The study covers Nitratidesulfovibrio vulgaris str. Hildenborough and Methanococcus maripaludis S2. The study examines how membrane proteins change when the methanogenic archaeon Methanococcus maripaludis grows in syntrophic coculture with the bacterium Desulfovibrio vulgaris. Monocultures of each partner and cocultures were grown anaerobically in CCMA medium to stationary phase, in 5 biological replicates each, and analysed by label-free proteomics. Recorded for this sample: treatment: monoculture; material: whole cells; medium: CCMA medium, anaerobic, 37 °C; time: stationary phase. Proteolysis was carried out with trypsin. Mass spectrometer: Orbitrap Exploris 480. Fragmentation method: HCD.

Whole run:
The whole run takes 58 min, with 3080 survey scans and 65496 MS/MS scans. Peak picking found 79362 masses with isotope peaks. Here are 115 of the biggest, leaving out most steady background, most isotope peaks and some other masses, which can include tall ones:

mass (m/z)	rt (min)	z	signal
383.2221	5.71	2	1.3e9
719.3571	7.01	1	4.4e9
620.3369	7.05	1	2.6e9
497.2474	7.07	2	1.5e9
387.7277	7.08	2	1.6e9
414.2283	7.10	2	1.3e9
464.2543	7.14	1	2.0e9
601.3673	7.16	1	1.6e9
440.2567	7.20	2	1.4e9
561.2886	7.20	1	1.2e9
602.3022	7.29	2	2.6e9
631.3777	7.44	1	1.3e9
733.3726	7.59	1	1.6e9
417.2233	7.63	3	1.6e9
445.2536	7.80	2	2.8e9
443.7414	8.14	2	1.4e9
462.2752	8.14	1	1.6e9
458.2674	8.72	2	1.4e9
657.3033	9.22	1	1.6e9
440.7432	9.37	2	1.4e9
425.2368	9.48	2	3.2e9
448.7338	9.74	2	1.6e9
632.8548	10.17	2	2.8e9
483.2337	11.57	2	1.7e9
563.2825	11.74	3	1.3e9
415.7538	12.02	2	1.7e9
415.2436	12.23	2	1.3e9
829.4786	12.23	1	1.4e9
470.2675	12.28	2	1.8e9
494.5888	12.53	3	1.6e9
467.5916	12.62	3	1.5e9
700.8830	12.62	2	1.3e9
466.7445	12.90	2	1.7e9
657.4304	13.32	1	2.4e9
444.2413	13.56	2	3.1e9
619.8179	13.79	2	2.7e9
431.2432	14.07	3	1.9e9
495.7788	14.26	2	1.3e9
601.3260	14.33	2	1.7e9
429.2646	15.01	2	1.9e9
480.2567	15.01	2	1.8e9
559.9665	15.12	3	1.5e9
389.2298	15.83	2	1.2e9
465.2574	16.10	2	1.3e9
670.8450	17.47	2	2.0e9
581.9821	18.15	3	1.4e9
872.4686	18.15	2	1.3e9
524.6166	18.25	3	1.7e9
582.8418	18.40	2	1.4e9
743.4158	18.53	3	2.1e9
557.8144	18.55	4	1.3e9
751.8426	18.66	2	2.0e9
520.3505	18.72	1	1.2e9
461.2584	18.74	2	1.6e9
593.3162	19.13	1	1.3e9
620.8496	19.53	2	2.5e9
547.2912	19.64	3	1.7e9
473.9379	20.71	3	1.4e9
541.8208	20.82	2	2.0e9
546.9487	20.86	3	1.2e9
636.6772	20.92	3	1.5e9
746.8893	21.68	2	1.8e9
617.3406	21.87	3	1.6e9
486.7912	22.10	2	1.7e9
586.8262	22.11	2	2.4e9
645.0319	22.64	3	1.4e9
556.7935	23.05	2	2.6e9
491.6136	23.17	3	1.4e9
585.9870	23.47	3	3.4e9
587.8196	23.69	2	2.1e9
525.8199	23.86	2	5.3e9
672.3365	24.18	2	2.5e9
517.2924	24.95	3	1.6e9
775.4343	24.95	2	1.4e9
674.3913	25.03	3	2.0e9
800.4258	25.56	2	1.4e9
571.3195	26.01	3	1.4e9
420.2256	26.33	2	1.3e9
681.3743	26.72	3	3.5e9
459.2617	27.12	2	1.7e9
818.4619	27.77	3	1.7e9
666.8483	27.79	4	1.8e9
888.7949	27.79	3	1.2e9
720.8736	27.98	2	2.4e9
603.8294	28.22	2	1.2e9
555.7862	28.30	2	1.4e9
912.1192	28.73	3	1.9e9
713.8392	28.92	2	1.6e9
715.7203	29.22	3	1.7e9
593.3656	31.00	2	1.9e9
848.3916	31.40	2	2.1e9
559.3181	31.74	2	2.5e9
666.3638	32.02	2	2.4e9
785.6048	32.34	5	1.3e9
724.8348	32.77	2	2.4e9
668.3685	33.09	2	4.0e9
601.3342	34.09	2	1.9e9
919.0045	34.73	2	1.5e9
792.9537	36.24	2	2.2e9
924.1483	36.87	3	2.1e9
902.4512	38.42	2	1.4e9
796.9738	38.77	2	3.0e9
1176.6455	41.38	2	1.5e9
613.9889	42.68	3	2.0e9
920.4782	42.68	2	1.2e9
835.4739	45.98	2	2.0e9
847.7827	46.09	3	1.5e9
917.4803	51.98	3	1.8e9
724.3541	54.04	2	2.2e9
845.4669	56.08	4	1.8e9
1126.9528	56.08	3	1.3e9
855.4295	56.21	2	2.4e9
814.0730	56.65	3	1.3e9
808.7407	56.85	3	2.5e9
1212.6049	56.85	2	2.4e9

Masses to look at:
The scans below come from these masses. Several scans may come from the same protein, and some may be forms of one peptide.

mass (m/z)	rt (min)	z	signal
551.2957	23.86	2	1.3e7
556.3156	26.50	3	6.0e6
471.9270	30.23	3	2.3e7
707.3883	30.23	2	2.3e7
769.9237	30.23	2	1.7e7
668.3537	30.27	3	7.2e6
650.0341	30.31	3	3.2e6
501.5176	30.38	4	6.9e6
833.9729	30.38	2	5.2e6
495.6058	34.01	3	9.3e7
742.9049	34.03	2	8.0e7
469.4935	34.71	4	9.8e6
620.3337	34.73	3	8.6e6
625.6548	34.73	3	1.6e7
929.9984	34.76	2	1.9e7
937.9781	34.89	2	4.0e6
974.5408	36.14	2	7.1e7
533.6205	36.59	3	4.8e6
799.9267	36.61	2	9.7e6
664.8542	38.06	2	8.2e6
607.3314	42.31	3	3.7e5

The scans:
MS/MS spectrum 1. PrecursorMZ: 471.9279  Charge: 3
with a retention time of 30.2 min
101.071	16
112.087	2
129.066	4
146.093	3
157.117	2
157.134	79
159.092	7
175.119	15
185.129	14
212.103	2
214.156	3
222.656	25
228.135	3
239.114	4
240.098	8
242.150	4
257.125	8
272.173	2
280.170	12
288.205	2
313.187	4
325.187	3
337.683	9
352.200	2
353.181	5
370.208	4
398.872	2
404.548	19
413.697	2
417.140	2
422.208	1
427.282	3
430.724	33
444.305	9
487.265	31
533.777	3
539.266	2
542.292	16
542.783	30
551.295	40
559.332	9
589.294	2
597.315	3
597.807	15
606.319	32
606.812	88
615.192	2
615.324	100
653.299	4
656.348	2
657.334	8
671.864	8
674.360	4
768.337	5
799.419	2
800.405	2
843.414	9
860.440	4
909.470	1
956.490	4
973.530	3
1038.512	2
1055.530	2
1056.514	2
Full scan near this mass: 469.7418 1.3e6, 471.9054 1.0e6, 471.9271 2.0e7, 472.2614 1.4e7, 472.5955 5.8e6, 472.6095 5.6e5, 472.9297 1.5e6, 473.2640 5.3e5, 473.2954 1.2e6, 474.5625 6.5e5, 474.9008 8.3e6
Peaks accounted for:
175.119	y1
444.305	y3
222.656	y3^2
559.332	y4
280.170	y4^2
674.360	y5
337.683	y5^2
860.440	y6
430.724	y6^2
973.530	y7
487.265	y7^2
551.295	y8^2
615.324	y9^2
671.864	y10^2
185.129	b2
313.187	b3
427.282	y3-NH3
656.348	y5-H2O
657.334	y5-NH3
843.414	y6-NH3
422.208	y6-NH3^2
956.490	y7-NH3
542.292	y8-H2O^2
542.783	y8-NH3^2
606.319	y9-H2O^2
606.812	y9-NH3^2
157.134	a2
214.156	internal IQ-CO
242.150	internal IQ
257.125	internal QQ
370.208	internal IQQ
417.140	internal WDD
101.071	imm. Q
112.087	imm. R-NH3
159.092	imm. W
First choice: AIQQLWDDIRR
Assignment confidence: 99%
Protein: Methyl-coenzyme M reductase subunit alpha (mcrA, Q6LWZ5)

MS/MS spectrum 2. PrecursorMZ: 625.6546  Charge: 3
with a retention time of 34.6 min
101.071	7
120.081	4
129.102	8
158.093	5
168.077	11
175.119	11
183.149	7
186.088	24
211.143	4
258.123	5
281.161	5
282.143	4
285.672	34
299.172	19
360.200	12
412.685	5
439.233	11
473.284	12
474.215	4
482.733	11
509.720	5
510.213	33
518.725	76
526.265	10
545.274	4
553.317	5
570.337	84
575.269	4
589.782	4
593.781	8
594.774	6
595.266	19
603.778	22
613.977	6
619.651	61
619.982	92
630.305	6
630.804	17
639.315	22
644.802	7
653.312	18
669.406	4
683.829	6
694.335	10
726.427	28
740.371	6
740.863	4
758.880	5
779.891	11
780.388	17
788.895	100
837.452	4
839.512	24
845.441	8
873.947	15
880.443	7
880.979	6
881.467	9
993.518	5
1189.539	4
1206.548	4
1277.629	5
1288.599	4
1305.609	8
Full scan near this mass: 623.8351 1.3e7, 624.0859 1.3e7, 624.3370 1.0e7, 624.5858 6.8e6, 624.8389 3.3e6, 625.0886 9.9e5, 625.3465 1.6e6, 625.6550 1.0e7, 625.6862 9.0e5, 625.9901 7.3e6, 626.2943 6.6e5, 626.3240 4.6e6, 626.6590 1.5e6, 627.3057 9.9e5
Peaks accounted for:
175.119	y1
360.200	y3
473.284	y4
570.337	y5
285.672	y5^2
669.406	y6
726.427	y7
839.512	y8
545.274	y10^2
683.829	y12^2
740.371	y13^2
788.895	y14^2
526.265	y14^3
845.441	y15^2
873.947	y16^2
186.088	b2
299.172	b3
1206.548	b11
1305.609	b12
593.781	y11-NH3^2
779.891	y14-H2O^2
780.388	y14-NH3^2
168.077	b2-H2O
281.161	b3-H2O
282.143	b3-NH3
1288.599	b12-NH3
101.071	a1
158.093	a2
1277.629	a12
619.651	prec-H2O^3
619.982	prec-NH3^3
183.149	internal IP-CO
211.143	internal IP
First choice: QGIPLYNPDIGVPLGQR plus a calcium ion in place of two protons (+37.947 Da), site not determined
Assignment confidence: 90%
Protein: Methyl-coenzyme M reductase subunit alpha (mcrA, Q6LWZ5)

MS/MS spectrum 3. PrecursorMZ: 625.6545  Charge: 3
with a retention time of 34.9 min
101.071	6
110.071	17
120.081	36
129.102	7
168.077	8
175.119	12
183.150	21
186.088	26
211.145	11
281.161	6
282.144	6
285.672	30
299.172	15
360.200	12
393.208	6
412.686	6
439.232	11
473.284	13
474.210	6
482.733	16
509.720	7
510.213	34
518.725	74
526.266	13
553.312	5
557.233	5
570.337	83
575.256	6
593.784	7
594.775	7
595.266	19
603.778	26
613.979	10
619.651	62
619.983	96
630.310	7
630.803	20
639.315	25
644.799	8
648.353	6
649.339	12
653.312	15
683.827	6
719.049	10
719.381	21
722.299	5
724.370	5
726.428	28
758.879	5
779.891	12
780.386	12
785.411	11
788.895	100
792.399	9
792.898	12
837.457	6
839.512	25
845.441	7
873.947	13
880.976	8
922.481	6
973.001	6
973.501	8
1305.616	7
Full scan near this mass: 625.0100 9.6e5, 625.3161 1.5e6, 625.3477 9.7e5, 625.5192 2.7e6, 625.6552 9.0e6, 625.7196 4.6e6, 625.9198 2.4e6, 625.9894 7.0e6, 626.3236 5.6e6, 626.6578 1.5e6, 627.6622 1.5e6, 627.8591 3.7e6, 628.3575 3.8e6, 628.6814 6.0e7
Same precursor as scan 2 and at about the same time. The peaks in common include scan 2's y5^2, y7, y8, y12^2, y14^2, y14^3, y15^2 and y16^2.
Peaks accounted for:
175.119	y1
360.200	y3
473.284	y4
570.337	y5
285.672	y5^2
726.428	y7
839.512	y8
683.827	y12^2
788.895	y14^2
526.266	y14^3
845.441	y15^2
873.947	y16^2
186.088	b2
299.172	b3
1305.616	b12
553.312	y5-NH3
593.784	y11-NH3^2
779.891	y14-H2O^2
780.386	y14-NH3^2
168.077	b2-H2O
281.161	b3-H2O
282.144	b3-NH3
101.071	a1
619.651	prec-H2O^3
619.983	prec-NH3^3
183.150	internal IP-CO
211.145	internal IP
First choice: QGIPLYNPDIGVPLGQR + a calcium ion in place of two protons (+37.947 Da) (site open)
Assignment confidence: 90%
Protein: Methyl-coenzyme M reductase subunit alpha (mcrA, Q6LWZ5)

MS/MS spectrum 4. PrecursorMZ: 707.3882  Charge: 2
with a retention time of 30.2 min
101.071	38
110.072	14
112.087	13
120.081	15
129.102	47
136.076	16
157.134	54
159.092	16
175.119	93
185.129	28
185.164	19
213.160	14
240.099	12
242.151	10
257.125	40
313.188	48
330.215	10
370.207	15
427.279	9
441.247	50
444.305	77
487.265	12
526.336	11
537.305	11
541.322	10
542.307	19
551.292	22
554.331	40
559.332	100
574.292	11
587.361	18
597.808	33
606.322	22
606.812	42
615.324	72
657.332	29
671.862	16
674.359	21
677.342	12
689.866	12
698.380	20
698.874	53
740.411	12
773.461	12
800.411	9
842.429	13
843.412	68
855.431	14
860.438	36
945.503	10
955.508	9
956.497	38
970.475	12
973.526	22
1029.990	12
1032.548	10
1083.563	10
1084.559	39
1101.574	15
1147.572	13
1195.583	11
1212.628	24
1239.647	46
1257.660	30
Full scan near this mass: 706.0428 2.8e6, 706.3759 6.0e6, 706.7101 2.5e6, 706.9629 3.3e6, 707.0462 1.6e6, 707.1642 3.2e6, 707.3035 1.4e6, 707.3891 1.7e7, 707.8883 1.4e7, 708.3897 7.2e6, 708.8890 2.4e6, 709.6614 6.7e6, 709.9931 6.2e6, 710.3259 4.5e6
The same neutral mass as scan 1, in a different charge state and at about the same time. Shared peaks include scan 1's y4, y5, y6, y7, y7^2, y8^2, y9^2 and y10^2.
Peaks accounted for:
175.119	y1
444.305	y3
559.332	y4
674.359	y5
860.438	y6
973.526	y7
487.265	y7^2
1101.574	y8
551.292	y8^2
615.324	y9^2
671.862	y10^2
185.129	b2
313.188	b3
441.247	b4
554.331	b5
740.411	b6
855.431	b7
1239.647	b10
427.279	y3-NH3
541.322	y4-H2O
542.307	y4-NH3
657.332	y5-NH3
842.429	y6-H2O
843.412	y6-NH3
955.508	y7-H2O
956.497	y7-NH3
1084.559	y8-NH3
606.322	y9-H2O^2
606.812	y9-NH3^2
537.305	b5-NH3
157.134	a2
526.336	a5
698.380	prec-H2O^2
698.874	prec-NH3^2
242.151	internal IQ
257.125	internal QQ
370.207	internal IQQ
101.071	imm. Q
112.087	imm. R-NH3
159.092	imm. W
First choice: AIQQLWDDIRR
Assignment confidence: 99%
Protein: Methyl-coenzyme M reductase subunit alpha (mcrA, Q6LWZ5)

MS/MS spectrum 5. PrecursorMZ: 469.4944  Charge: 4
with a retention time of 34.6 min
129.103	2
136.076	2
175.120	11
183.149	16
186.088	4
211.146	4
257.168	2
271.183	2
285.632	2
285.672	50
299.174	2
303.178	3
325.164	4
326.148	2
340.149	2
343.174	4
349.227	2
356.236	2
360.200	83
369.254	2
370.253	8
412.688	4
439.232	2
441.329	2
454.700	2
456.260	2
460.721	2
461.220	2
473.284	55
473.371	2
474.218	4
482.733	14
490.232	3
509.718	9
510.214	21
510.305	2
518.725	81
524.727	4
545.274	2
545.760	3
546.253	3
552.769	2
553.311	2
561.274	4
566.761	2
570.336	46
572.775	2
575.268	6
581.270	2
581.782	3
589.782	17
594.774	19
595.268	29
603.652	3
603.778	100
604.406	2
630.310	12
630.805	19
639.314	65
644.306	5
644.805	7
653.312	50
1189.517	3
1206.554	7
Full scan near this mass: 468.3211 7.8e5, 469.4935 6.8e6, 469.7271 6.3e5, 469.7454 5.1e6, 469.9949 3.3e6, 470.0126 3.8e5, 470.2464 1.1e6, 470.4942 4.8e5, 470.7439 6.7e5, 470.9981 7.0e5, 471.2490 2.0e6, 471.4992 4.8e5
Same neutral mass as scan 2, at another charge and at about the same time. The peaks in common include that scan's b3, b11, y1, y3, y4, y5, y5^2 and y10^2.
Peaks accounted for:
175.120	y1
303.178	y2
360.200	y3
473.284	y4
570.336	y5
285.672	y5^2
545.274	y10^2
186.088	b2
299.174	b3
1206.554	b11
343.174	y3-NH3
456.260	y4-NH3
553.311	y5-NH3
1189.517	b11-NH3
136.076	imm. Y
First choice: QGIPLYNPDIGVPLGQR with a calcium ion in place of two protons (+37.947 Da) (unlocalised)
Assignment confidence: 90%
Protein: Methyl-coenzyme M reductase subunit alpha (mcrA, Q6LWZ5)

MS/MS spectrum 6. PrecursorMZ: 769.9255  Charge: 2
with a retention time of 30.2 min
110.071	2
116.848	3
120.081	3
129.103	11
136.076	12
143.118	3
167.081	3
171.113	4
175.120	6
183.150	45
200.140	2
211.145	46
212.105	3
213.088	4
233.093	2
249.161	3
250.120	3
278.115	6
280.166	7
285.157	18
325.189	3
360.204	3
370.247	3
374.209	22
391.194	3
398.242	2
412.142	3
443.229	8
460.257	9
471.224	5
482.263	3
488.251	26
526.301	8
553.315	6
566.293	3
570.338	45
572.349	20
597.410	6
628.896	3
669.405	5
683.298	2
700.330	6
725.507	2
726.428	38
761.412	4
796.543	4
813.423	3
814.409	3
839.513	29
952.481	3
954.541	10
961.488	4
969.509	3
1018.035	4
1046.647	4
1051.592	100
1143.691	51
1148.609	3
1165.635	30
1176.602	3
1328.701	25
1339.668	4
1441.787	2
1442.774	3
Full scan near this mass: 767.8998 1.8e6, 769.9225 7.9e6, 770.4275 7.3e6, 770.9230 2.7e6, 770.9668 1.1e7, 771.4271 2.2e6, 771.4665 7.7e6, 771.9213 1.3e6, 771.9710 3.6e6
Compared with scan 3, the neutral mass is about 336.11 Da lighter. Recurring here: scan 3's y1, y3, y5, y7 and y8. Moved by the same mass: that scan's b12 to 969.509 (b9 here).
Peaks accounted for:
175.120	y1
360.204	y3
570.338	y5
669.405	y6
726.428	y7
839.513	y8
954.541	y9
1051.592	y10
526.301	y10^2
1165.635	y11
1328.701	y12
1441.787	y13
211.145	b2
374.209	b3
488.251	b4
700.330	b6
813.423	b7
969.509	b9
553.315	y5-NH3
1148.609	y11-NH3
471.224	b4-NH3
952.481	b9-NH3
183.150	a2
460.257	a4
761.412	prec-NH3^2
143.118	internal IG-CO
171.113	internal IG
212.105	internal NP
213.088	internal PD
250.120	internal YN-CO
278.115	internal YN
482.263	internal PDIGV
136.076	imm. Y
First choice: PLYNPDIGVPLGQR
Assignment confidence: 99%
Protein: Methyl-coenzyme M reductase subunit alpha (mcrA, Q6LWZ5)

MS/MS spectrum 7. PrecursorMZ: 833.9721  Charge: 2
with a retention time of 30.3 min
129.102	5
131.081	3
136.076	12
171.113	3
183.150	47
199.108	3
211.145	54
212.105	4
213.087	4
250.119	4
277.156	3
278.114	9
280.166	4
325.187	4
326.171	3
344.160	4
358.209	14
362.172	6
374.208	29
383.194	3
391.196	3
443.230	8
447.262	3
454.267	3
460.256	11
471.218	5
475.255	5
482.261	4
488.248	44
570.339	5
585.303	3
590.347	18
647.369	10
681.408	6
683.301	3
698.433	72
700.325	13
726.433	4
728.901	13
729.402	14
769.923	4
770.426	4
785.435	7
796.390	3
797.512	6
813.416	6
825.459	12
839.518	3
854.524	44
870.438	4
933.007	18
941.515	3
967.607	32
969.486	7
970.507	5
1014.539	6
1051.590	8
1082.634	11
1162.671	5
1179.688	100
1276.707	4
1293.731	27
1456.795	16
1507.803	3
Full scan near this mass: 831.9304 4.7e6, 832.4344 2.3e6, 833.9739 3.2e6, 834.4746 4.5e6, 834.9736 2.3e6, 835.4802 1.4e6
Relative to scan 6, this peptide measures about 128.09 Da heavier. The peaks in common include scan 6's b2, b3, b4, b6 and b7. Moved by the same mass: that scan's y5 to 698.433 (y6 here), y7 to 854.524 (y8 here), y8 to 967.607 (y9 here), y9 to 1082.634 (y10 here), y10 to 1179.688 (y11 here).
Peaks accounted for:
698.433	y6
854.524	y8
967.607	y9
1082.634	y10
1179.688	y11
590.347	y11^2
1293.731	y12
647.369	y12^2
1456.795	y13
728.901	y13^2
785.435	y14^2
211.145	b2
374.208	b3
488.248	b4
585.303	b5
700.325	b6
813.416	b7
870.438	b8
129.102	y1-H2O
681.408	y6-NH3
1162.671	y11-NH3
1276.707	y12-NH3
683.301	b6-NH3
796.390	b7-NH3
183.150	a2
460.256	a4
825.459	prec-NH3^2
171.113	internal IG
212.105	internal NP
213.087	internal PD
250.119	internal YN-CO
277.156	internal LY
278.114	internal YN
326.171	internal PDI
383.194	internal PDIG
391.196	internal LYN
482.261	internal PDIGV
136.076	imm. Y
729.402	y13^2 iso1
First choice: PLYNPDIGVPLGQRK
Assignment confidence: 99%
Protein: Methyl-coenzyme M reductase subunit alpha (mcrA, Q6LWZ5)

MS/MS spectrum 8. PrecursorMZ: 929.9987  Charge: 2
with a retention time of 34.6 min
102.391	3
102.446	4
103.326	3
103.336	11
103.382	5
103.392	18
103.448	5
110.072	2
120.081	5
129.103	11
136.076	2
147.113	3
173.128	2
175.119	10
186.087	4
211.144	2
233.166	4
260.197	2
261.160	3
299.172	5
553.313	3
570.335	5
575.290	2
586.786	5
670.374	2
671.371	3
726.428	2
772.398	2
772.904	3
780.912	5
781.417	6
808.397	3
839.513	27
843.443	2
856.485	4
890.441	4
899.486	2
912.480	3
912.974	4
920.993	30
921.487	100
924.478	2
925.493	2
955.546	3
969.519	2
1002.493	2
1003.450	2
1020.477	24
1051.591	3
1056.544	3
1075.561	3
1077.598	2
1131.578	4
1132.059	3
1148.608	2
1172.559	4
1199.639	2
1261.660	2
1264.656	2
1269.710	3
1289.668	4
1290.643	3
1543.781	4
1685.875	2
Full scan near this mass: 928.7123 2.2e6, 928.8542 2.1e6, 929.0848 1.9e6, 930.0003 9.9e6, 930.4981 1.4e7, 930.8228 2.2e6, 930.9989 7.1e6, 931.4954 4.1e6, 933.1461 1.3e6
Peaks accounted for: nothing assigned
First choice: no confident match

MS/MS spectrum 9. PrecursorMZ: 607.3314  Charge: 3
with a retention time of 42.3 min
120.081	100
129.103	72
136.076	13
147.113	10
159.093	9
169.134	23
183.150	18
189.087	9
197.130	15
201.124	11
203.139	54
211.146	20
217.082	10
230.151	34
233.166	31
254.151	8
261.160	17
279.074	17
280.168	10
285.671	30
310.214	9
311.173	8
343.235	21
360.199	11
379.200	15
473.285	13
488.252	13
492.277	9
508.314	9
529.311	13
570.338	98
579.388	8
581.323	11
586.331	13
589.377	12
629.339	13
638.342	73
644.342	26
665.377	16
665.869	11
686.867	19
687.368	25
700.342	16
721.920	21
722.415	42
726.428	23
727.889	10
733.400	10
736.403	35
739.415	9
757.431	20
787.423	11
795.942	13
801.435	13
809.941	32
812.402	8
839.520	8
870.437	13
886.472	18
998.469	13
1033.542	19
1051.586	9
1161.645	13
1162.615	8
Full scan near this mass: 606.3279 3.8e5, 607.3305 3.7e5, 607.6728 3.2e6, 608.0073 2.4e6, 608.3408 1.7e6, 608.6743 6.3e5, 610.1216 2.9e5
Compared with scan 3, this peptide measures about 54.97 Da lighter. Shared peaks include scan 3's y3, y4, y5, y5^2, y7 and y8.
Peaks accounted for:
360.199	y3
473.285	y4
570.338	y5
285.671	y5^2
726.428	y7
839.520	y8
1051.586	y10
379.200	b4
492.277	b5
254.151	a3
136.076	imm. Y
First choice: [Gln->pyro-Glu]-QGIPLYNPDIGVPLGQR
Assignment confidence: 99%
Protein: Methyl-coenzyme M reductase subunit alpha (mcrA, Q6LWZ5)

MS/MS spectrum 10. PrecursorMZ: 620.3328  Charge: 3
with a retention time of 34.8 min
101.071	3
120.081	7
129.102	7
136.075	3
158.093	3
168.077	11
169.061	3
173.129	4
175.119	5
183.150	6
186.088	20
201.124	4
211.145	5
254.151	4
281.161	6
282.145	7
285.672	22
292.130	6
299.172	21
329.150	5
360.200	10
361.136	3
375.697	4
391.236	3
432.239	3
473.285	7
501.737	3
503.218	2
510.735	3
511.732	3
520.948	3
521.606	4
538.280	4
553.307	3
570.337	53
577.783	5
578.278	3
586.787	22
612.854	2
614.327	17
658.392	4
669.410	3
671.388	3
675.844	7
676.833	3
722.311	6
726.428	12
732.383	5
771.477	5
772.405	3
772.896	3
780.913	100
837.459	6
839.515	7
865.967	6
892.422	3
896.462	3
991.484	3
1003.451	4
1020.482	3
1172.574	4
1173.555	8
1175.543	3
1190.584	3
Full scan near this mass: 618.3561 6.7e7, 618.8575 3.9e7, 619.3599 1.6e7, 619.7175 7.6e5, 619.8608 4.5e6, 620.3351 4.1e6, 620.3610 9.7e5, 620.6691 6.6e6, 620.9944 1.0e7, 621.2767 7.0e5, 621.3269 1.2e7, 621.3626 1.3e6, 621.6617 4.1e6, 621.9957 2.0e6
Against scan 3, this peptide measures about 15.97 Da lighter. Shared peaks include that scan's b3, y1, y3, y4, y5, y5^2, y7 and y8. Moved by the same mass, divided by the ion's charge: that scan's y12^2 to 675.844, y14^2 to 780.913, y14^3 to 520.948, y15^2 to 837.459, y16^2 to 865.967.
Peaks accounted for:
175.119	y1
360.200	y3
473.285	y4
570.337	y5
285.672	y5^2
669.410	y6
726.428	y7
839.515	y8
675.844	y12^2
732.383	y13^2
780.913	y14^2
520.948	y14^3
837.459	y15^2
865.967	y16^2
186.088	b2
299.172	b3
1020.482	b9
1190.584	b11
553.307	y5-NH3
772.405	y14-NH3^2
168.077	b2-H2O
169.061	b2-NH3
281.161	b3-H2O
282.145	b3-NH3
1003.451	b9-NH3
1172.574	b11-H2O
1173.555	b11-NH3
101.071	a1
158.093	a2
614.327	prec-H2O^3
183.150	internal IP-CO
211.145	internal IP
254.151	internal GVP
722.311	internal PLYNPD[Cation:Na]
136.075	imm. Y
First choice: QGIPLYNPDIGVPLGQR with a sodium ion in place of a proton (+21.982 Da); the site is not settled
Assignment confidence: 90%
Protein: Methyl-coenzyme M reductase subunit alpha (mcrA, Q6LWZ5)

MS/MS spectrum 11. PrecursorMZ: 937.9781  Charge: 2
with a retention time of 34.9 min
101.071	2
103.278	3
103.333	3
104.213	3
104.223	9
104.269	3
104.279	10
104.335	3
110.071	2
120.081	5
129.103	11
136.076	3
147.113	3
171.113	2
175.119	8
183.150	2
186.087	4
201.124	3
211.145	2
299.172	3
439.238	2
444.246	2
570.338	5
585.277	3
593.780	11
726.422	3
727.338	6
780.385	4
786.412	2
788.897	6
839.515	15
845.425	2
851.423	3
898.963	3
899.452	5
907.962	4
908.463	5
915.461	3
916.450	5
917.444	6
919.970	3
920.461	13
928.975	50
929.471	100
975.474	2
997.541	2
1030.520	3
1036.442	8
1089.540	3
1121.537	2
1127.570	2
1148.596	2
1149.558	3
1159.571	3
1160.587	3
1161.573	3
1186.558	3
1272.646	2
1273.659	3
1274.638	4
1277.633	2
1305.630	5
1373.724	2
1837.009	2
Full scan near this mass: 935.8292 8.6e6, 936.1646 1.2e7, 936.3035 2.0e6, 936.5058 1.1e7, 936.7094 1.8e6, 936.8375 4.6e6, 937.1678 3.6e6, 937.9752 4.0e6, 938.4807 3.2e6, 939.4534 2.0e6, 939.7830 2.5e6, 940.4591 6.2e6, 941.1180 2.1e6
Peaks accounted for:
175.119	y1
570.338	y5
726.422	y7
839.515	y8
1089.540	y10
788.897	y14^2
845.425	y15^2
186.087	b2
299.172	b3
786.412	b7
1036.442	b9
1305.630	b12
975.474	y9-NH3
1186.558	y11-NH3
593.780	y11-NH3^2
780.385	y14-NH3^2
101.071	a1
928.975	prec-H2O^2
929.471	prec-NH3^2
171.113	internal GI
183.150	internal IP-CO
211.145	internal IP
136.076	imm. Y
First choice: QGIPLYNPDIGVPLGQR + a calcium ion in place of two protons (+37.947 Da) (site open)
Assignment confidence: 40%
Alternative assignments: something unlisted (60%)
Protein: Methyl-coenzyme M reductase subunit alpha (mcrA, Q6LWZ5), if the peptide is right

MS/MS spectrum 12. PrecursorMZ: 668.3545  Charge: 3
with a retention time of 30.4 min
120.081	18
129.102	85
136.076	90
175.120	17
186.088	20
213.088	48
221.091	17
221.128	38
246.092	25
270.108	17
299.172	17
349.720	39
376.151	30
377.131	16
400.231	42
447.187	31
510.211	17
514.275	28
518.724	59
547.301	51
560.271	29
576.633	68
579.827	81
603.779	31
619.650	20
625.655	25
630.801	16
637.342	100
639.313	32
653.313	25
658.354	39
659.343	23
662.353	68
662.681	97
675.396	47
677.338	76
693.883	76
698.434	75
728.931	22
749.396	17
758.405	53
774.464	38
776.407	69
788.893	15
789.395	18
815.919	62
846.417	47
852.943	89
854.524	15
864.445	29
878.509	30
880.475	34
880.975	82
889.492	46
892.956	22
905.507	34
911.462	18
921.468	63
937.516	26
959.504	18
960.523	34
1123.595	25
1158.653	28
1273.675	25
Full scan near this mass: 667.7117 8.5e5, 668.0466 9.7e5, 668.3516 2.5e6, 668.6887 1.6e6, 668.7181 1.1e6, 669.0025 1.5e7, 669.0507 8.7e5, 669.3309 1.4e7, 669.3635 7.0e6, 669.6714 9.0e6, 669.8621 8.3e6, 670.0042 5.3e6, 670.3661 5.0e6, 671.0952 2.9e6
Peaks accounted for:
698.434	y6
349.720	y6^2
854.524	y8
852.943	y15^2
186.088	b2
299.172	b3
129.102	y1-H2O
662.353	prec-H2O^3
662.681	prec-NH3^3
136.076	imm. Y
First choice: QGIPLYNPDIGVPLGQRK with a calcium ion in place of two protons (+37.947 Da); the site is not settled
Assignment confidence: 40%
Alternative assignments: something unlisted (60%)
Protein: Methyl-coenzyme M reductase subunit alpha (mcrA, Q6LWZ5), if the peptide is right

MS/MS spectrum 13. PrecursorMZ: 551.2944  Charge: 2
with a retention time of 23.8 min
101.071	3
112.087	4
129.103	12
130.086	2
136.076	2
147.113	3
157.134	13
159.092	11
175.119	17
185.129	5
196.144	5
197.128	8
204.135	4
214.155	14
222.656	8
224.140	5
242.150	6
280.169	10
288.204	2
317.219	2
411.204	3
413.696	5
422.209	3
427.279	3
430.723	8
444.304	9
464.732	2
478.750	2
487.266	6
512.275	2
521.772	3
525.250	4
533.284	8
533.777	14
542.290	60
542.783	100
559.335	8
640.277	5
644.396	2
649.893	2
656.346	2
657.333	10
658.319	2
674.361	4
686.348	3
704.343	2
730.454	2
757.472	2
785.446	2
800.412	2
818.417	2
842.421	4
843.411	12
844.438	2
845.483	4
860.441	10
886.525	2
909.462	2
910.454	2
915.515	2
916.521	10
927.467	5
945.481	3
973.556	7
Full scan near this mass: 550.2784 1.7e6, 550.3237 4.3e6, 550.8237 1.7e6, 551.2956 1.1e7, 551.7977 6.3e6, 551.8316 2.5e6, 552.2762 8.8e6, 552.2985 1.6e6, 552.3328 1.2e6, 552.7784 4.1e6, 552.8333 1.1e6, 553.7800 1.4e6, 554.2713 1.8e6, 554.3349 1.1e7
Relative to scan 4, this peptide measures about 312.19 Da lighter. Shared peaks include scan 4's y1, y3, y4, y5, y6 and y7^2. Moved by the same mass: scan 4's b5 to 242.150 (b2 here), b10 to 927.467 (b7 here).
Peaks accounted for:
175.119	y1
444.304	y3
559.335	y4
280.169	y4^2
674.361	y5
860.441	y6
430.723	y6^2
487.266	y7^2
242.150	b2
927.467	b7
427.279	y3-NH3
656.346	y5-H2O
657.333	y5-NH3
842.421	y6-H2O
843.411	y6-NH3
422.209	y6-NH3^2
478.750	y7-NH3^2
224.140	b2-H2O
411.204	b3-NH3
525.250	b4-H2O
640.277	b5-H2O
909.462	b7-H2O
101.071	a1
214.155	a2
542.290	prec-H2O^2
542.783	prec-NH3^2
112.087	imm. R-NH3
159.092	imm. W
First choice: QLWDDIRR
Assignment confidence: 98%
Protein: Methyl-coenzyme M reductase subunit alpha (mcrA, Q6LWZ5)

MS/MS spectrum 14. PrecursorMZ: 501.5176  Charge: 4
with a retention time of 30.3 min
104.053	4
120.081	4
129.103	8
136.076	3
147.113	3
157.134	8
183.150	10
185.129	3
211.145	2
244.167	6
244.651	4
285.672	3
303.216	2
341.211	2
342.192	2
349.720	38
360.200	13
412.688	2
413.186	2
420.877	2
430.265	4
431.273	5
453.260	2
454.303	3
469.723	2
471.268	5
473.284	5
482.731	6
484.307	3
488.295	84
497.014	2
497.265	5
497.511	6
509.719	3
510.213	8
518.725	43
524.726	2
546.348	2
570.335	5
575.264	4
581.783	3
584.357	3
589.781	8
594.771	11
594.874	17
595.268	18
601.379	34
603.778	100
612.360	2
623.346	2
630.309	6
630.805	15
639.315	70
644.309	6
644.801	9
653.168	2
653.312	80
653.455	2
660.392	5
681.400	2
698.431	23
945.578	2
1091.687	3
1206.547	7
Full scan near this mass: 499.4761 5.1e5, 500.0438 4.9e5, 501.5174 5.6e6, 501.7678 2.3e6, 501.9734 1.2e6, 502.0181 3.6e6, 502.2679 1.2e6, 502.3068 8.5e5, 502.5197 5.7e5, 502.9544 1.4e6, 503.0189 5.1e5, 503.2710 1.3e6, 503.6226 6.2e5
Peaks accounted for:
147.113	y1
303.216	y2
431.273	y3
488.295	y4
244.651	y4^2
601.379	y5
698.431	y6
349.720	y6^2
484.307	y9^2
1206.547	b11
129.103	y1-H2O
471.268	y4-NH3
584.357	y5-NH3
681.400	y6-NH3
497.014	prec-H2O^4
497.265	prec-NH3^4
342.192	internal GQR
136.076	imm. Y
497.511	prec-NH3^4 iso1
First choice: QGIPLYNPDIGVPLGQRK + a calcium ion in place of two protons (+37.947 Da) (site open)
Assignment confidence: 40%
Alternative assignments: something unlisted (60%)
Protein: Methyl-coenzyme M reductase subunit alpha (mcrA, Q6LWZ5), if the peptide is right

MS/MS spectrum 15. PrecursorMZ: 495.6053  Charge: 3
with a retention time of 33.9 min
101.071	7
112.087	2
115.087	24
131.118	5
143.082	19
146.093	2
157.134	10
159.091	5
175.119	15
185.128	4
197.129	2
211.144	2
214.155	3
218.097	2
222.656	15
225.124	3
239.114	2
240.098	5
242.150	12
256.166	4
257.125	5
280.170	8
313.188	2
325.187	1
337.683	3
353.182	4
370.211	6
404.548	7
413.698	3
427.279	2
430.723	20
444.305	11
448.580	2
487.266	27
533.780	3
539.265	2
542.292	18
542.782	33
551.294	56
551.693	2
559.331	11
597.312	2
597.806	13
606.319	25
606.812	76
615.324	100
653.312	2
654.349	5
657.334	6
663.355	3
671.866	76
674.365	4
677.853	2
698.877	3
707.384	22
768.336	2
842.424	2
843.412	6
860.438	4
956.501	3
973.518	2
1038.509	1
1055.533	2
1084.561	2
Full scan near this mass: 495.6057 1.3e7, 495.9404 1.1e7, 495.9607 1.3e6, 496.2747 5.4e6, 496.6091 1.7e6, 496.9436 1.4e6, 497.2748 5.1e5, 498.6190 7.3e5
Compared with scan 1, this peptide measures about 71.03 Da heavier. Shared peaks include that scan's y5^2, y6, y6^2, y7, y7^2, y8^2, y9^2 and y10^2. Shifted by that mass: that scan's b2 to 256.166 (b3 here).
Peaks accounted for:
175.119	y1
444.305	y3
222.656	y3^2
559.331	y4
280.170	y4^2
674.365	y5
337.683	y5^2
860.438	y6
430.723	y6^2
973.518	y7
487.266	y7^2
551.294	y8^2
615.324	y9^2
671.866	y10^2
707.384	y11^2
143.082	b2
256.166	b3
427.279	y3-NH3
657.334	y5-NH3
842.424	y6-H2O
843.412	y6-NH3
956.501	y7-NH3
1084.561	y8-NH3
542.292	y8-H2O^2
542.782	y8-NH3^2
606.319	y9-H2O^2
606.812	y9-NH3^2
663.355	y10-NH3^2
698.877	y11-NH3^2
115.087	a2
157.134	internal AI-CO
185.128	internal AI
214.155	internal IQ-CO
242.150	internal IQ
257.125	internal QQ
313.188	internal AIQ
370.211	internal IQQ
101.071	imm. Q
112.087	imm. R-NH3
159.091	imm. W
First choice: AAIQQLWDDIRR
Assignment confidence: 99%
Protein: Methyl-coenzyme M reductase subunit alpha (mcrA, Q6LWZ5)

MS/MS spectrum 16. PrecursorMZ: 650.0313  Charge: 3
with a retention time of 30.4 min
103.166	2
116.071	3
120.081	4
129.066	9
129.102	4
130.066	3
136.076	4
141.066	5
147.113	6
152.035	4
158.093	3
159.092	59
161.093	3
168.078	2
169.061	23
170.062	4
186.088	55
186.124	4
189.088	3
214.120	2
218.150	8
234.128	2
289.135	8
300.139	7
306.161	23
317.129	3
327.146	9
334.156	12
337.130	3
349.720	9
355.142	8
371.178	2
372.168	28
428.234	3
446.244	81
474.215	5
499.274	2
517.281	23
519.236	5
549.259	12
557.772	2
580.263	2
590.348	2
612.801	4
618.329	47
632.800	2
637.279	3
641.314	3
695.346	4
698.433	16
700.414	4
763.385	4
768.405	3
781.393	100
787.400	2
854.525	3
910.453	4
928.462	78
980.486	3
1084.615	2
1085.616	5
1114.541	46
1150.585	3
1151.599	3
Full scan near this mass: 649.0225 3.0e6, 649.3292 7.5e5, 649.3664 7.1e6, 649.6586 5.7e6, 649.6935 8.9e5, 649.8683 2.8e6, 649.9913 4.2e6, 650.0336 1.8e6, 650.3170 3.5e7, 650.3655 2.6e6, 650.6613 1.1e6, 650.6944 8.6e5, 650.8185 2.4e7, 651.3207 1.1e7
Against scan 9, the neutral mass is about 128.10 Da heavier. Moved by the same mass, divided by the ion's charge: scan 9's y5 to 698.433 (y6 here), y5^2 to 349.720 (y6^2 here), y7 to 854.525 (y8 here).
Peaks accounted for:
147.113	y1
698.433	y6
349.720	y6^2
854.525	y8
590.348	y11^2
169.061	b2
129.102	y1-H2O
152.035	b2-NH3
141.066	a2
136.076	imm. Y
First choice: [Gln->pyro-Glu]-QGIPLYNPDIGVPLGQRK
Assignment confidence: 90%
Protein: Methyl-coenzyme M reductase subunit alpha (mcrA, Q6LWZ5)
Probable second peptide in the scan: GQWFYTAPMAK (2+, m/z 650.32): b2 186.088, y2 218.150, b3 372.168, y4 446.244, y5 517.281, b4 519.236, y6 618.329, y7 781.393, y8 928.462, y9 1114.541

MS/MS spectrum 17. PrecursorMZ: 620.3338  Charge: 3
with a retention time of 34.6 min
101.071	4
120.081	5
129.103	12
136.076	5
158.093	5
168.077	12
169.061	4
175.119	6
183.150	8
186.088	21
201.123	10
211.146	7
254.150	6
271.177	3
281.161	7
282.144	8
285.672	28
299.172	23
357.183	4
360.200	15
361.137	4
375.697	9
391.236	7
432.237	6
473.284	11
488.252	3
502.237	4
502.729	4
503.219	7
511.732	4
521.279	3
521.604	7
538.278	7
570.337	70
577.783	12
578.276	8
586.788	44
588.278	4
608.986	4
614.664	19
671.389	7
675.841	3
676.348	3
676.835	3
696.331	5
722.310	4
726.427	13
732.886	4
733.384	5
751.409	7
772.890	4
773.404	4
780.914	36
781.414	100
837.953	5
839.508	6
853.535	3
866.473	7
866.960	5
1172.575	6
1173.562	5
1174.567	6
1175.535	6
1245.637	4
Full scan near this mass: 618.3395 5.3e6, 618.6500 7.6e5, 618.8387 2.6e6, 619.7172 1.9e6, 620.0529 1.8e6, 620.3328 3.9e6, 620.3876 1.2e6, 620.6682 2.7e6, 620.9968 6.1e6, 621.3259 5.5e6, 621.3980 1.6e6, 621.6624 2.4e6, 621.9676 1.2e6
Same precursor as scan 10 and at about the same time. The peaks in common include that scan's y3, y4, y5, y5^2, y7, y8, y12^2 and y14^2.
Peaks accounted for:
175.119	y1
360.200	y3
473.284	y4
570.337	y5
285.672	y5^2
726.427	y7
839.508	y8
675.841	y12^2
780.914	y14^2
186.088	b2
299.172	b3
168.077	b2-H2O
169.061	b2-NH3
281.161	b3-H2O
282.144	b3-NH3
1172.575	b11-H2O
1173.562	b11-NH3
101.071	a1
158.093	a2
271.177	a3
183.150	internal IP-CO
211.146	internal IP
254.150	internal GVP
488.252	internal PLYN
722.310	internal PLYNPD[Cation:Na]
136.076	imm. Y
676.348	y12^2 iso1
1174.567	b11-NH3 iso1
First choice: QGIPLYNPDIGVPLGQR plus a sodium ion in place of a proton (+21.982 Da), site not determined
Assignment confidence: 90%
Protein: Methyl-coenzyme M reductase subunit alpha (mcrA, Q6LWZ5)

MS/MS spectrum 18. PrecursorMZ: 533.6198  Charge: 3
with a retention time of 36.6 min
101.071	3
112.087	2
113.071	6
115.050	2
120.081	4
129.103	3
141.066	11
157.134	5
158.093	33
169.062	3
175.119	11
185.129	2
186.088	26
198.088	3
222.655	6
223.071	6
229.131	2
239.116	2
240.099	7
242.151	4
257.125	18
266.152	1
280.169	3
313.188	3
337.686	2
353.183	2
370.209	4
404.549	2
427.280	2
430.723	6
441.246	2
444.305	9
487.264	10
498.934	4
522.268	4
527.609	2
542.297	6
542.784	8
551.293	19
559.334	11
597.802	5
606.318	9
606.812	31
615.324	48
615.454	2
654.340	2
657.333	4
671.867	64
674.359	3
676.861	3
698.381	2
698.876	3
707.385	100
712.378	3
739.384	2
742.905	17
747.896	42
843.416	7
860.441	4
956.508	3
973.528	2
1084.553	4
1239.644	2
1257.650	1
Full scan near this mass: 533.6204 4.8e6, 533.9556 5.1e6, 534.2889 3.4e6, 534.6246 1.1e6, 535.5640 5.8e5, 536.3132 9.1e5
Against scan 15, the neutral mass is about 114.04 Da heavier. The peaks in common include that scan's y6, y6^2, y7, y7^2, y8^2, y9^2, y10^2 and y11^2. Moved by the same mass: that scan's b2 to 257.125 (b3 here), b3 to 370.209 (b4 here).
Peaks accounted for:
175.119	y1
444.305	y3
222.655	y3^2
559.334	y4
280.169	y4^2
674.359	y5
337.686	y5^2
860.441	y6
430.723	y6^2
973.528	y7
487.264	y7^2
551.293	y8^2
615.324	y9^2
671.867	y10^2
707.385	y11^2
742.905	y12^2
186.088	b2
257.125	b3
370.209	b4
427.280	y3-NH3
657.333	y5-NH3
843.416	y6-NH3
1084.553	y8-NH3
542.784	y8-NH3^2
606.318	y9-H2O^2
606.812	y9-NH3^2
698.381	y11-H2O^2
698.876	y11-NH3^2
169.062	b2-NH3
239.116	b3-H2O
240.099	b3-NH3
353.183	b4-NH3
158.093	a2
229.131	a3
157.134	internal AI-CO
185.129	internal AI
242.151	internal IQ
313.188	internal AIQ
441.246	internal AIQQ
101.071	imm. Q
112.087	imm. R-NH3
First choice: NAAIQQLWDDIRR
Assignment confidence: 99%
Protein: Methyl-coenzyme M reductase subunit alpha (mcrA, Q6LWZ5)

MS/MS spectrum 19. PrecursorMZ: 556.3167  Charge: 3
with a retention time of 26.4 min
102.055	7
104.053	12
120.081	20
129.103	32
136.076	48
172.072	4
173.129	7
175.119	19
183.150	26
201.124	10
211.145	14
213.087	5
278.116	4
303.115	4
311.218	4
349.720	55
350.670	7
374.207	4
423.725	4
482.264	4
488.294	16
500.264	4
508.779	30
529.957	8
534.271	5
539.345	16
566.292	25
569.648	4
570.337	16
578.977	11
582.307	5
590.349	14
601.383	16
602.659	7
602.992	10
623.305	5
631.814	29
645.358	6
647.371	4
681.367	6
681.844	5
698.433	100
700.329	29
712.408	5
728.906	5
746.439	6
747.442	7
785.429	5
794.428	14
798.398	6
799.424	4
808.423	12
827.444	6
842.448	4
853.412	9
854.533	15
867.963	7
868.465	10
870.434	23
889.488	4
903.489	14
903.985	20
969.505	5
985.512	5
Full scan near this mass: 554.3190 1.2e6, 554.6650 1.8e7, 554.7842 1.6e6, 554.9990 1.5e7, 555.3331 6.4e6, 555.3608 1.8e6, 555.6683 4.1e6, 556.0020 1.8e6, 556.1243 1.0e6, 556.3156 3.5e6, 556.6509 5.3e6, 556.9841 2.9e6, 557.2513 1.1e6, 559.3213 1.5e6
Same neutral mass as scan 7, at another charge, but 4 min earlier. The peaks in common include scan 7's b6, b8, y6, y8, y11^2, y12^2, y13^2 and y14^2.
Peaks accounted for:
488.294	y4
601.383	y5
698.433	y6
349.720	y6^2
854.533	y8
590.349	y11^2
647.371	y12^2
728.906	y13^2
785.429	y14^2
211.145	b2
374.207	b3
700.329	b6
870.434	b8
969.505	b9
129.103	y1-H2O
853.412	b8-NH3
183.150	a2
842.448	a8
213.087	internal PD
278.116	internal YN
482.264	internal PDIGV
136.076	imm. Y
First choice: PLYNPDIGVPLGQRK
Assignment confidence: 99%
Protein: Methyl-coenzyme M reductase subunit alpha (mcrA, Q6LWZ5)

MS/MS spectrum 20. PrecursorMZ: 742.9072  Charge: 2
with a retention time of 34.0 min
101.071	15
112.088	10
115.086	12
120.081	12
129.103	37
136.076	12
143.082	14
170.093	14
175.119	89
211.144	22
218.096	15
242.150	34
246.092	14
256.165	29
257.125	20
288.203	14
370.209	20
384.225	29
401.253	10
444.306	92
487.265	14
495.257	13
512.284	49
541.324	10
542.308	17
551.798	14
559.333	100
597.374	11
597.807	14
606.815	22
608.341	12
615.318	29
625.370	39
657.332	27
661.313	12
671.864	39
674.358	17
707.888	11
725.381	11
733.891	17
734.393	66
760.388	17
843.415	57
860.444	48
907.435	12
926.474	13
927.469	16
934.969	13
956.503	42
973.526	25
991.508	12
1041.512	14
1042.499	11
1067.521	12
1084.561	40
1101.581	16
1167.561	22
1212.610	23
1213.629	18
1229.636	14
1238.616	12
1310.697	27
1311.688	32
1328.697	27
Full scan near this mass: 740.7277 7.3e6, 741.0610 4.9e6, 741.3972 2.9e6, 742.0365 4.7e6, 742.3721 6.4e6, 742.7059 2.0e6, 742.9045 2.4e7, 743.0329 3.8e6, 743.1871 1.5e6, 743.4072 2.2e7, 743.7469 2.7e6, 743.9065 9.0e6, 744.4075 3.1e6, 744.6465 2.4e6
The same neutral mass as scan 15, in a different charge state and at about the same time. Shared peaks include that scan's y3, y4, y5, y6, y7, y7^2, y9^2 and y10^2.
Peaks accounted for:
175.119	y1
444.306	y3
559.333	y4
674.358	y5
860.444	y6
973.526	y7
487.265	y7^2
1101.581	y8
1229.636	y9
615.318	y9^2
671.864	y10^2
143.082	b2
256.165	b3
384.225	b4
512.284	b5
625.370	b6
926.474	b8
1041.512	b9
1310.697	b11
541.324	y4-H2O
542.308	y4-NH3
657.332	y5-NH3
843.415	y6-NH3
956.503	y7-NH3
1084.561	y8-NH3
1212.610	y9-NH3
606.815	y9-NH3^2
495.257	b5-NH3
608.341	b6-NH3
115.086	a2
597.374	a6
733.891	prec-H2O^2
734.393	prec-NH3^2
242.150	internal IQ
257.125	internal QQ
370.209	internal IQQ
101.071	imm. Q
112.088	imm. R-NH3
First choice: AAIQQLWDDIRR
Assignment confidence: 99%
Protein: Methyl-coenzyme M reductase subunit alpha (mcrA, Q6LWZ5)

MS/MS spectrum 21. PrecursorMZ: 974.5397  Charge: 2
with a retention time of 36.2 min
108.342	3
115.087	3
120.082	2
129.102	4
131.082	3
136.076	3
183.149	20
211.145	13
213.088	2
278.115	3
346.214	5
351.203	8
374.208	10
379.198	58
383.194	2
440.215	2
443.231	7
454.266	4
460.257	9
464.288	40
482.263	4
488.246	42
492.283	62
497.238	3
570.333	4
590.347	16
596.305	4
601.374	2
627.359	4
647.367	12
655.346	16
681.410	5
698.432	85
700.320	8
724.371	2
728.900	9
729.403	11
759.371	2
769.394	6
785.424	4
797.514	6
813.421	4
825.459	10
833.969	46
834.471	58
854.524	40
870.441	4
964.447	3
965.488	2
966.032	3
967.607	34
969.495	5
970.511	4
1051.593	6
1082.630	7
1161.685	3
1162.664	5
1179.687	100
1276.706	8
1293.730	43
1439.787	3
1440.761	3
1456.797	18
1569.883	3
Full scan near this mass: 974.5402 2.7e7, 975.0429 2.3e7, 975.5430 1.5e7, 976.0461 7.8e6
Same neutral mass as scan 16, in a different charge state, but 6 min later. Shared peaks include that scan's y6, y8 and y11^2.
Peaks accounted for:
601.374	y5
698.432	y6
854.524	y8
967.607	y9
1082.630	y10
1179.687	y11
590.347	y11^2
1293.730	y12
647.367	y12^2
1456.797	y13
728.900	y13^2
1569.883	y14
833.969	y15^2
379.198	b4
492.283	b5
655.346	b6
769.394	b7
129.102	y1-H2O
681.410	y6-NH3
1161.685	y11-H2O
1162.664	y11-NH3
1276.706	y12-NH3
825.459	y15-NH3^2
964.447	b9-NH3
351.203	a4
464.288	a5
966.032	prec-NH3^2
183.149	internal IP-CO
211.145	internal IP
213.088	internal PD
278.115	internal YN
374.208	internal PLY
383.194	internal PDIG
440.215	internal NPDI
482.263	internal PDIGV
136.076	imm. Y
729.403	y13^2 iso1
834.471	y15^2 iso1
First choice: [Gln->pyro-Glu]-QGIPLYNPDIGVPLGQRK
Assignment confidence: 99%
Protein: Methyl-coenzyme M reductase subunit alpha (mcrA, Q6LWZ5)

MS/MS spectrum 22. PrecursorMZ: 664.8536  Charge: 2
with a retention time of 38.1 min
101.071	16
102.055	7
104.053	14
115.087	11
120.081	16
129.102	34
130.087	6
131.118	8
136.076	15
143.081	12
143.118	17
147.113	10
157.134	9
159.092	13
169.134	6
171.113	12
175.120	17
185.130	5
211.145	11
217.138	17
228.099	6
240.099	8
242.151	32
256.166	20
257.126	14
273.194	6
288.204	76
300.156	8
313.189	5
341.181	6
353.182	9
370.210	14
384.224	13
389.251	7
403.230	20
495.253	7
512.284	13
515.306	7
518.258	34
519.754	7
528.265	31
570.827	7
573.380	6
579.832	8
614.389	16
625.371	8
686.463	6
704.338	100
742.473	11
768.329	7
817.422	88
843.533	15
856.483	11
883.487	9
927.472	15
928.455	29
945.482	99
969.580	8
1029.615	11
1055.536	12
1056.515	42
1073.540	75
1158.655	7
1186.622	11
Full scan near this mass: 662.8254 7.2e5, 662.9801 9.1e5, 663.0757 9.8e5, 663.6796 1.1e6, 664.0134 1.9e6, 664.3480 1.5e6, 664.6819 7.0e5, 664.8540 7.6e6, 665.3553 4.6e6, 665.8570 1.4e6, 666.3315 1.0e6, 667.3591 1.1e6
Against scan 15, the neutral mass is about 156.10 Da lighter. Recurring here: that scan's b2, b3 and y1. Shifted by that mass: that scan's y3 to 288.204 (y2 here), y4 to 403.230 (y3 here), y5 to 518.258 (y4 here), y6 to 704.338 (y5 here), y7 to 817.422 (y6 here).
Peaks accounted for:
175.120	y1
288.204	y2
403.230	y3
518.258	y4
704.338	y5
817.422	y6
945.482	y7
1073.540	y8
1186.622	y9
143.081	b2
256.166	b3
384.224	b4
512.284	b5
625.371	b6
927.472	y7-H2O
928.455	y7-NH3
1055.536	y8-H2O
1056.515	y8-NH3
528.265	y8-H2O^2
495.253	b5-NH3
115.087	a2
157.134	internal AI-CO
185.130	internal AI
242.151	internal IQ
257.126	internal QQ
313.189	internal AIQ
370.210	internal IQQ
101.071	imm. Q
159.092	imm. W
First choice: AAIQQLWDDIR
Assignment confidence: 99%
Protein: Methyl-coenzyme M reductase subunit alpha (mcrA, Q6LWZ5)

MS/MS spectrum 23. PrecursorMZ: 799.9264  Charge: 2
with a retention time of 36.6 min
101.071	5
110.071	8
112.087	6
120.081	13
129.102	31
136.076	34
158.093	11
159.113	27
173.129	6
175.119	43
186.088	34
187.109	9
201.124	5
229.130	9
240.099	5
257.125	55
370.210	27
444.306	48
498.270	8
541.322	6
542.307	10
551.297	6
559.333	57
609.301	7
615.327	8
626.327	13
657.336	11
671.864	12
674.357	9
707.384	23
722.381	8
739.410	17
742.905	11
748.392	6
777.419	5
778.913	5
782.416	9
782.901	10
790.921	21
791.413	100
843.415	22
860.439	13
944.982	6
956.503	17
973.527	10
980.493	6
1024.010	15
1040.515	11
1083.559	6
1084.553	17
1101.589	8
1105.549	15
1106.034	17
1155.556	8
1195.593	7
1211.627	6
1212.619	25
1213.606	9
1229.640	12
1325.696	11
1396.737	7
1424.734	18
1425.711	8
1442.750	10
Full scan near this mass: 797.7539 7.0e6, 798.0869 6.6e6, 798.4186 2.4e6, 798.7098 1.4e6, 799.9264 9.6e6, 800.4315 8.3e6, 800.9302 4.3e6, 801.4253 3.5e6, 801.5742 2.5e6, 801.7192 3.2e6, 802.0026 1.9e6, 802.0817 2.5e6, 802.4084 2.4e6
The same neutral mass as scan 18, in a different charge state and at about the same time. Shared peaks include that scan's y5, y6, y7, y8^2, y9^2, y10^2, y11^2 and y12^2.
Peaks accounted for:
175.119	y1
444.306	y3
559.333	y4
674.357	y5
860.439	y6
973.527	y7
1101.589	y8
551.297	y8^2
1229.640	y9
615.327	y9^2
671.864	y10^2
707.384	y11^2
742.905	y12^2
186.088	b2
257.125	b3
370.210	b4
498.270	b5
626.327	b6
739.410	b7
1040.515	b9
1155.556	b10
1424.734	b12
541.322	y4-H2O
542.307	y4-NH3
657.336	y5-NH3
843.415	y6-NH3
956.503	y7-NH3
1083.559	y8-H2O
1084.553	y8-NH3
1211.627	y9-H2O
1212.619	y9-NH3
1325.696	y10-NH3
1396.737	y11-NH3
240.099	b3-NH3
609.301	b6-NH3
722.381	b7-NH3
158.093	a2
229.130	a3
790.921	prec-H2O^2
791.413	prec-NH3^2
101.071	imm. Q
112.087	imm. R-NH3
First choice: NAAIQQLWDDIRR
Assignment confidence: 99%
Protein: Methyl-coenzyme M reductase subunit alpha (mcrA, Q6LWZ5)

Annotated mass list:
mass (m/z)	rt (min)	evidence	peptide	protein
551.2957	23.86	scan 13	QLWDDIRR	mcrA
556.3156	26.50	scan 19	PLYNPDIGVPLGQRK	mcrA
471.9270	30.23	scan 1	AIQQLWDDIRR	mcrA
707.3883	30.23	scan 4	AIQQLWDDIRR	mcrA
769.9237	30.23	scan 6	PLYNPDIGVPLGQR	mcrA
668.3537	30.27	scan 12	QGIPLYNPDIGVPLGQRK plus a calcium ion in place of two protons (+37.947 Da), site not determined (only a guess)	mcrA, if the peptide is right
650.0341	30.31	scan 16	[Gln->pyro-Glu]-QGIPLYNPDIGVPLGQRK	mcrA
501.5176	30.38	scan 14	QGIPLYNPDIGVPLGQRK plus a calcium ion in place of two protons (+37.947 Da), site not determined (only a guess)	mcrA, if the peptide is right
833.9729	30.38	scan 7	PLYNPDIGVPLGQRK	mcrA
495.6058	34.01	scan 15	AAIQQLWDDIRR	mcrA
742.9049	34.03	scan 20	AAIQQLWDDIRR	mcrA
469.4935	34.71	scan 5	QGIPLYNPDIGVPLGQR plus a calcium ion in place of two protons (+37.947 Da), site not determined	mcrA
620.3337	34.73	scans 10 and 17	QGIPLYNPDIGVPLGQR with a sodium ion in place of a proton (+21.982 Da); the site is not settled	mcrA
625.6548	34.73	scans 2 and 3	QGIPLYNPDIGVPLGQR + a calcium ion in place of two protons (+37.947 Da) (site open)	mcrA
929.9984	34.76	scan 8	unlabelled	-
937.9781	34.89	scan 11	QGIPLYNPDIGVPLGQR plus a calcium ion in place of two protons (+37.947 Da), site not determined (only a guess)	mcrA, if the peptide is right
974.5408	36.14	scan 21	[Gln->pyro-Glu]-QGIPLYNPDIGVPLGQRK	mcrA
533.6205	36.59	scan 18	NAAIQQLWDDIRR	mcrA
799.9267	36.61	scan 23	NAAIQQLWDDIRR	mcrA
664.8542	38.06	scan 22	AAIQQLWDDIR	mcrA
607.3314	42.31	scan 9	[Gln->pyro-Glu]-QGIPLYNPDIGVPLGQR	mcrA

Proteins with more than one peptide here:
- Scans 1, 2, 3, 4, 5, 6, 7, 9, 10, 13, 15, 16, 17, 18, 19, 20, 21, 22 and 23: 9 peptides of Methyl-coenzyme M reductase subunit alpha (mcrA, Q6LWZ5). These scans cover residues 55-72 and 95-107 of its 553 residues. Scans 11, 12 and 14 may belong here too.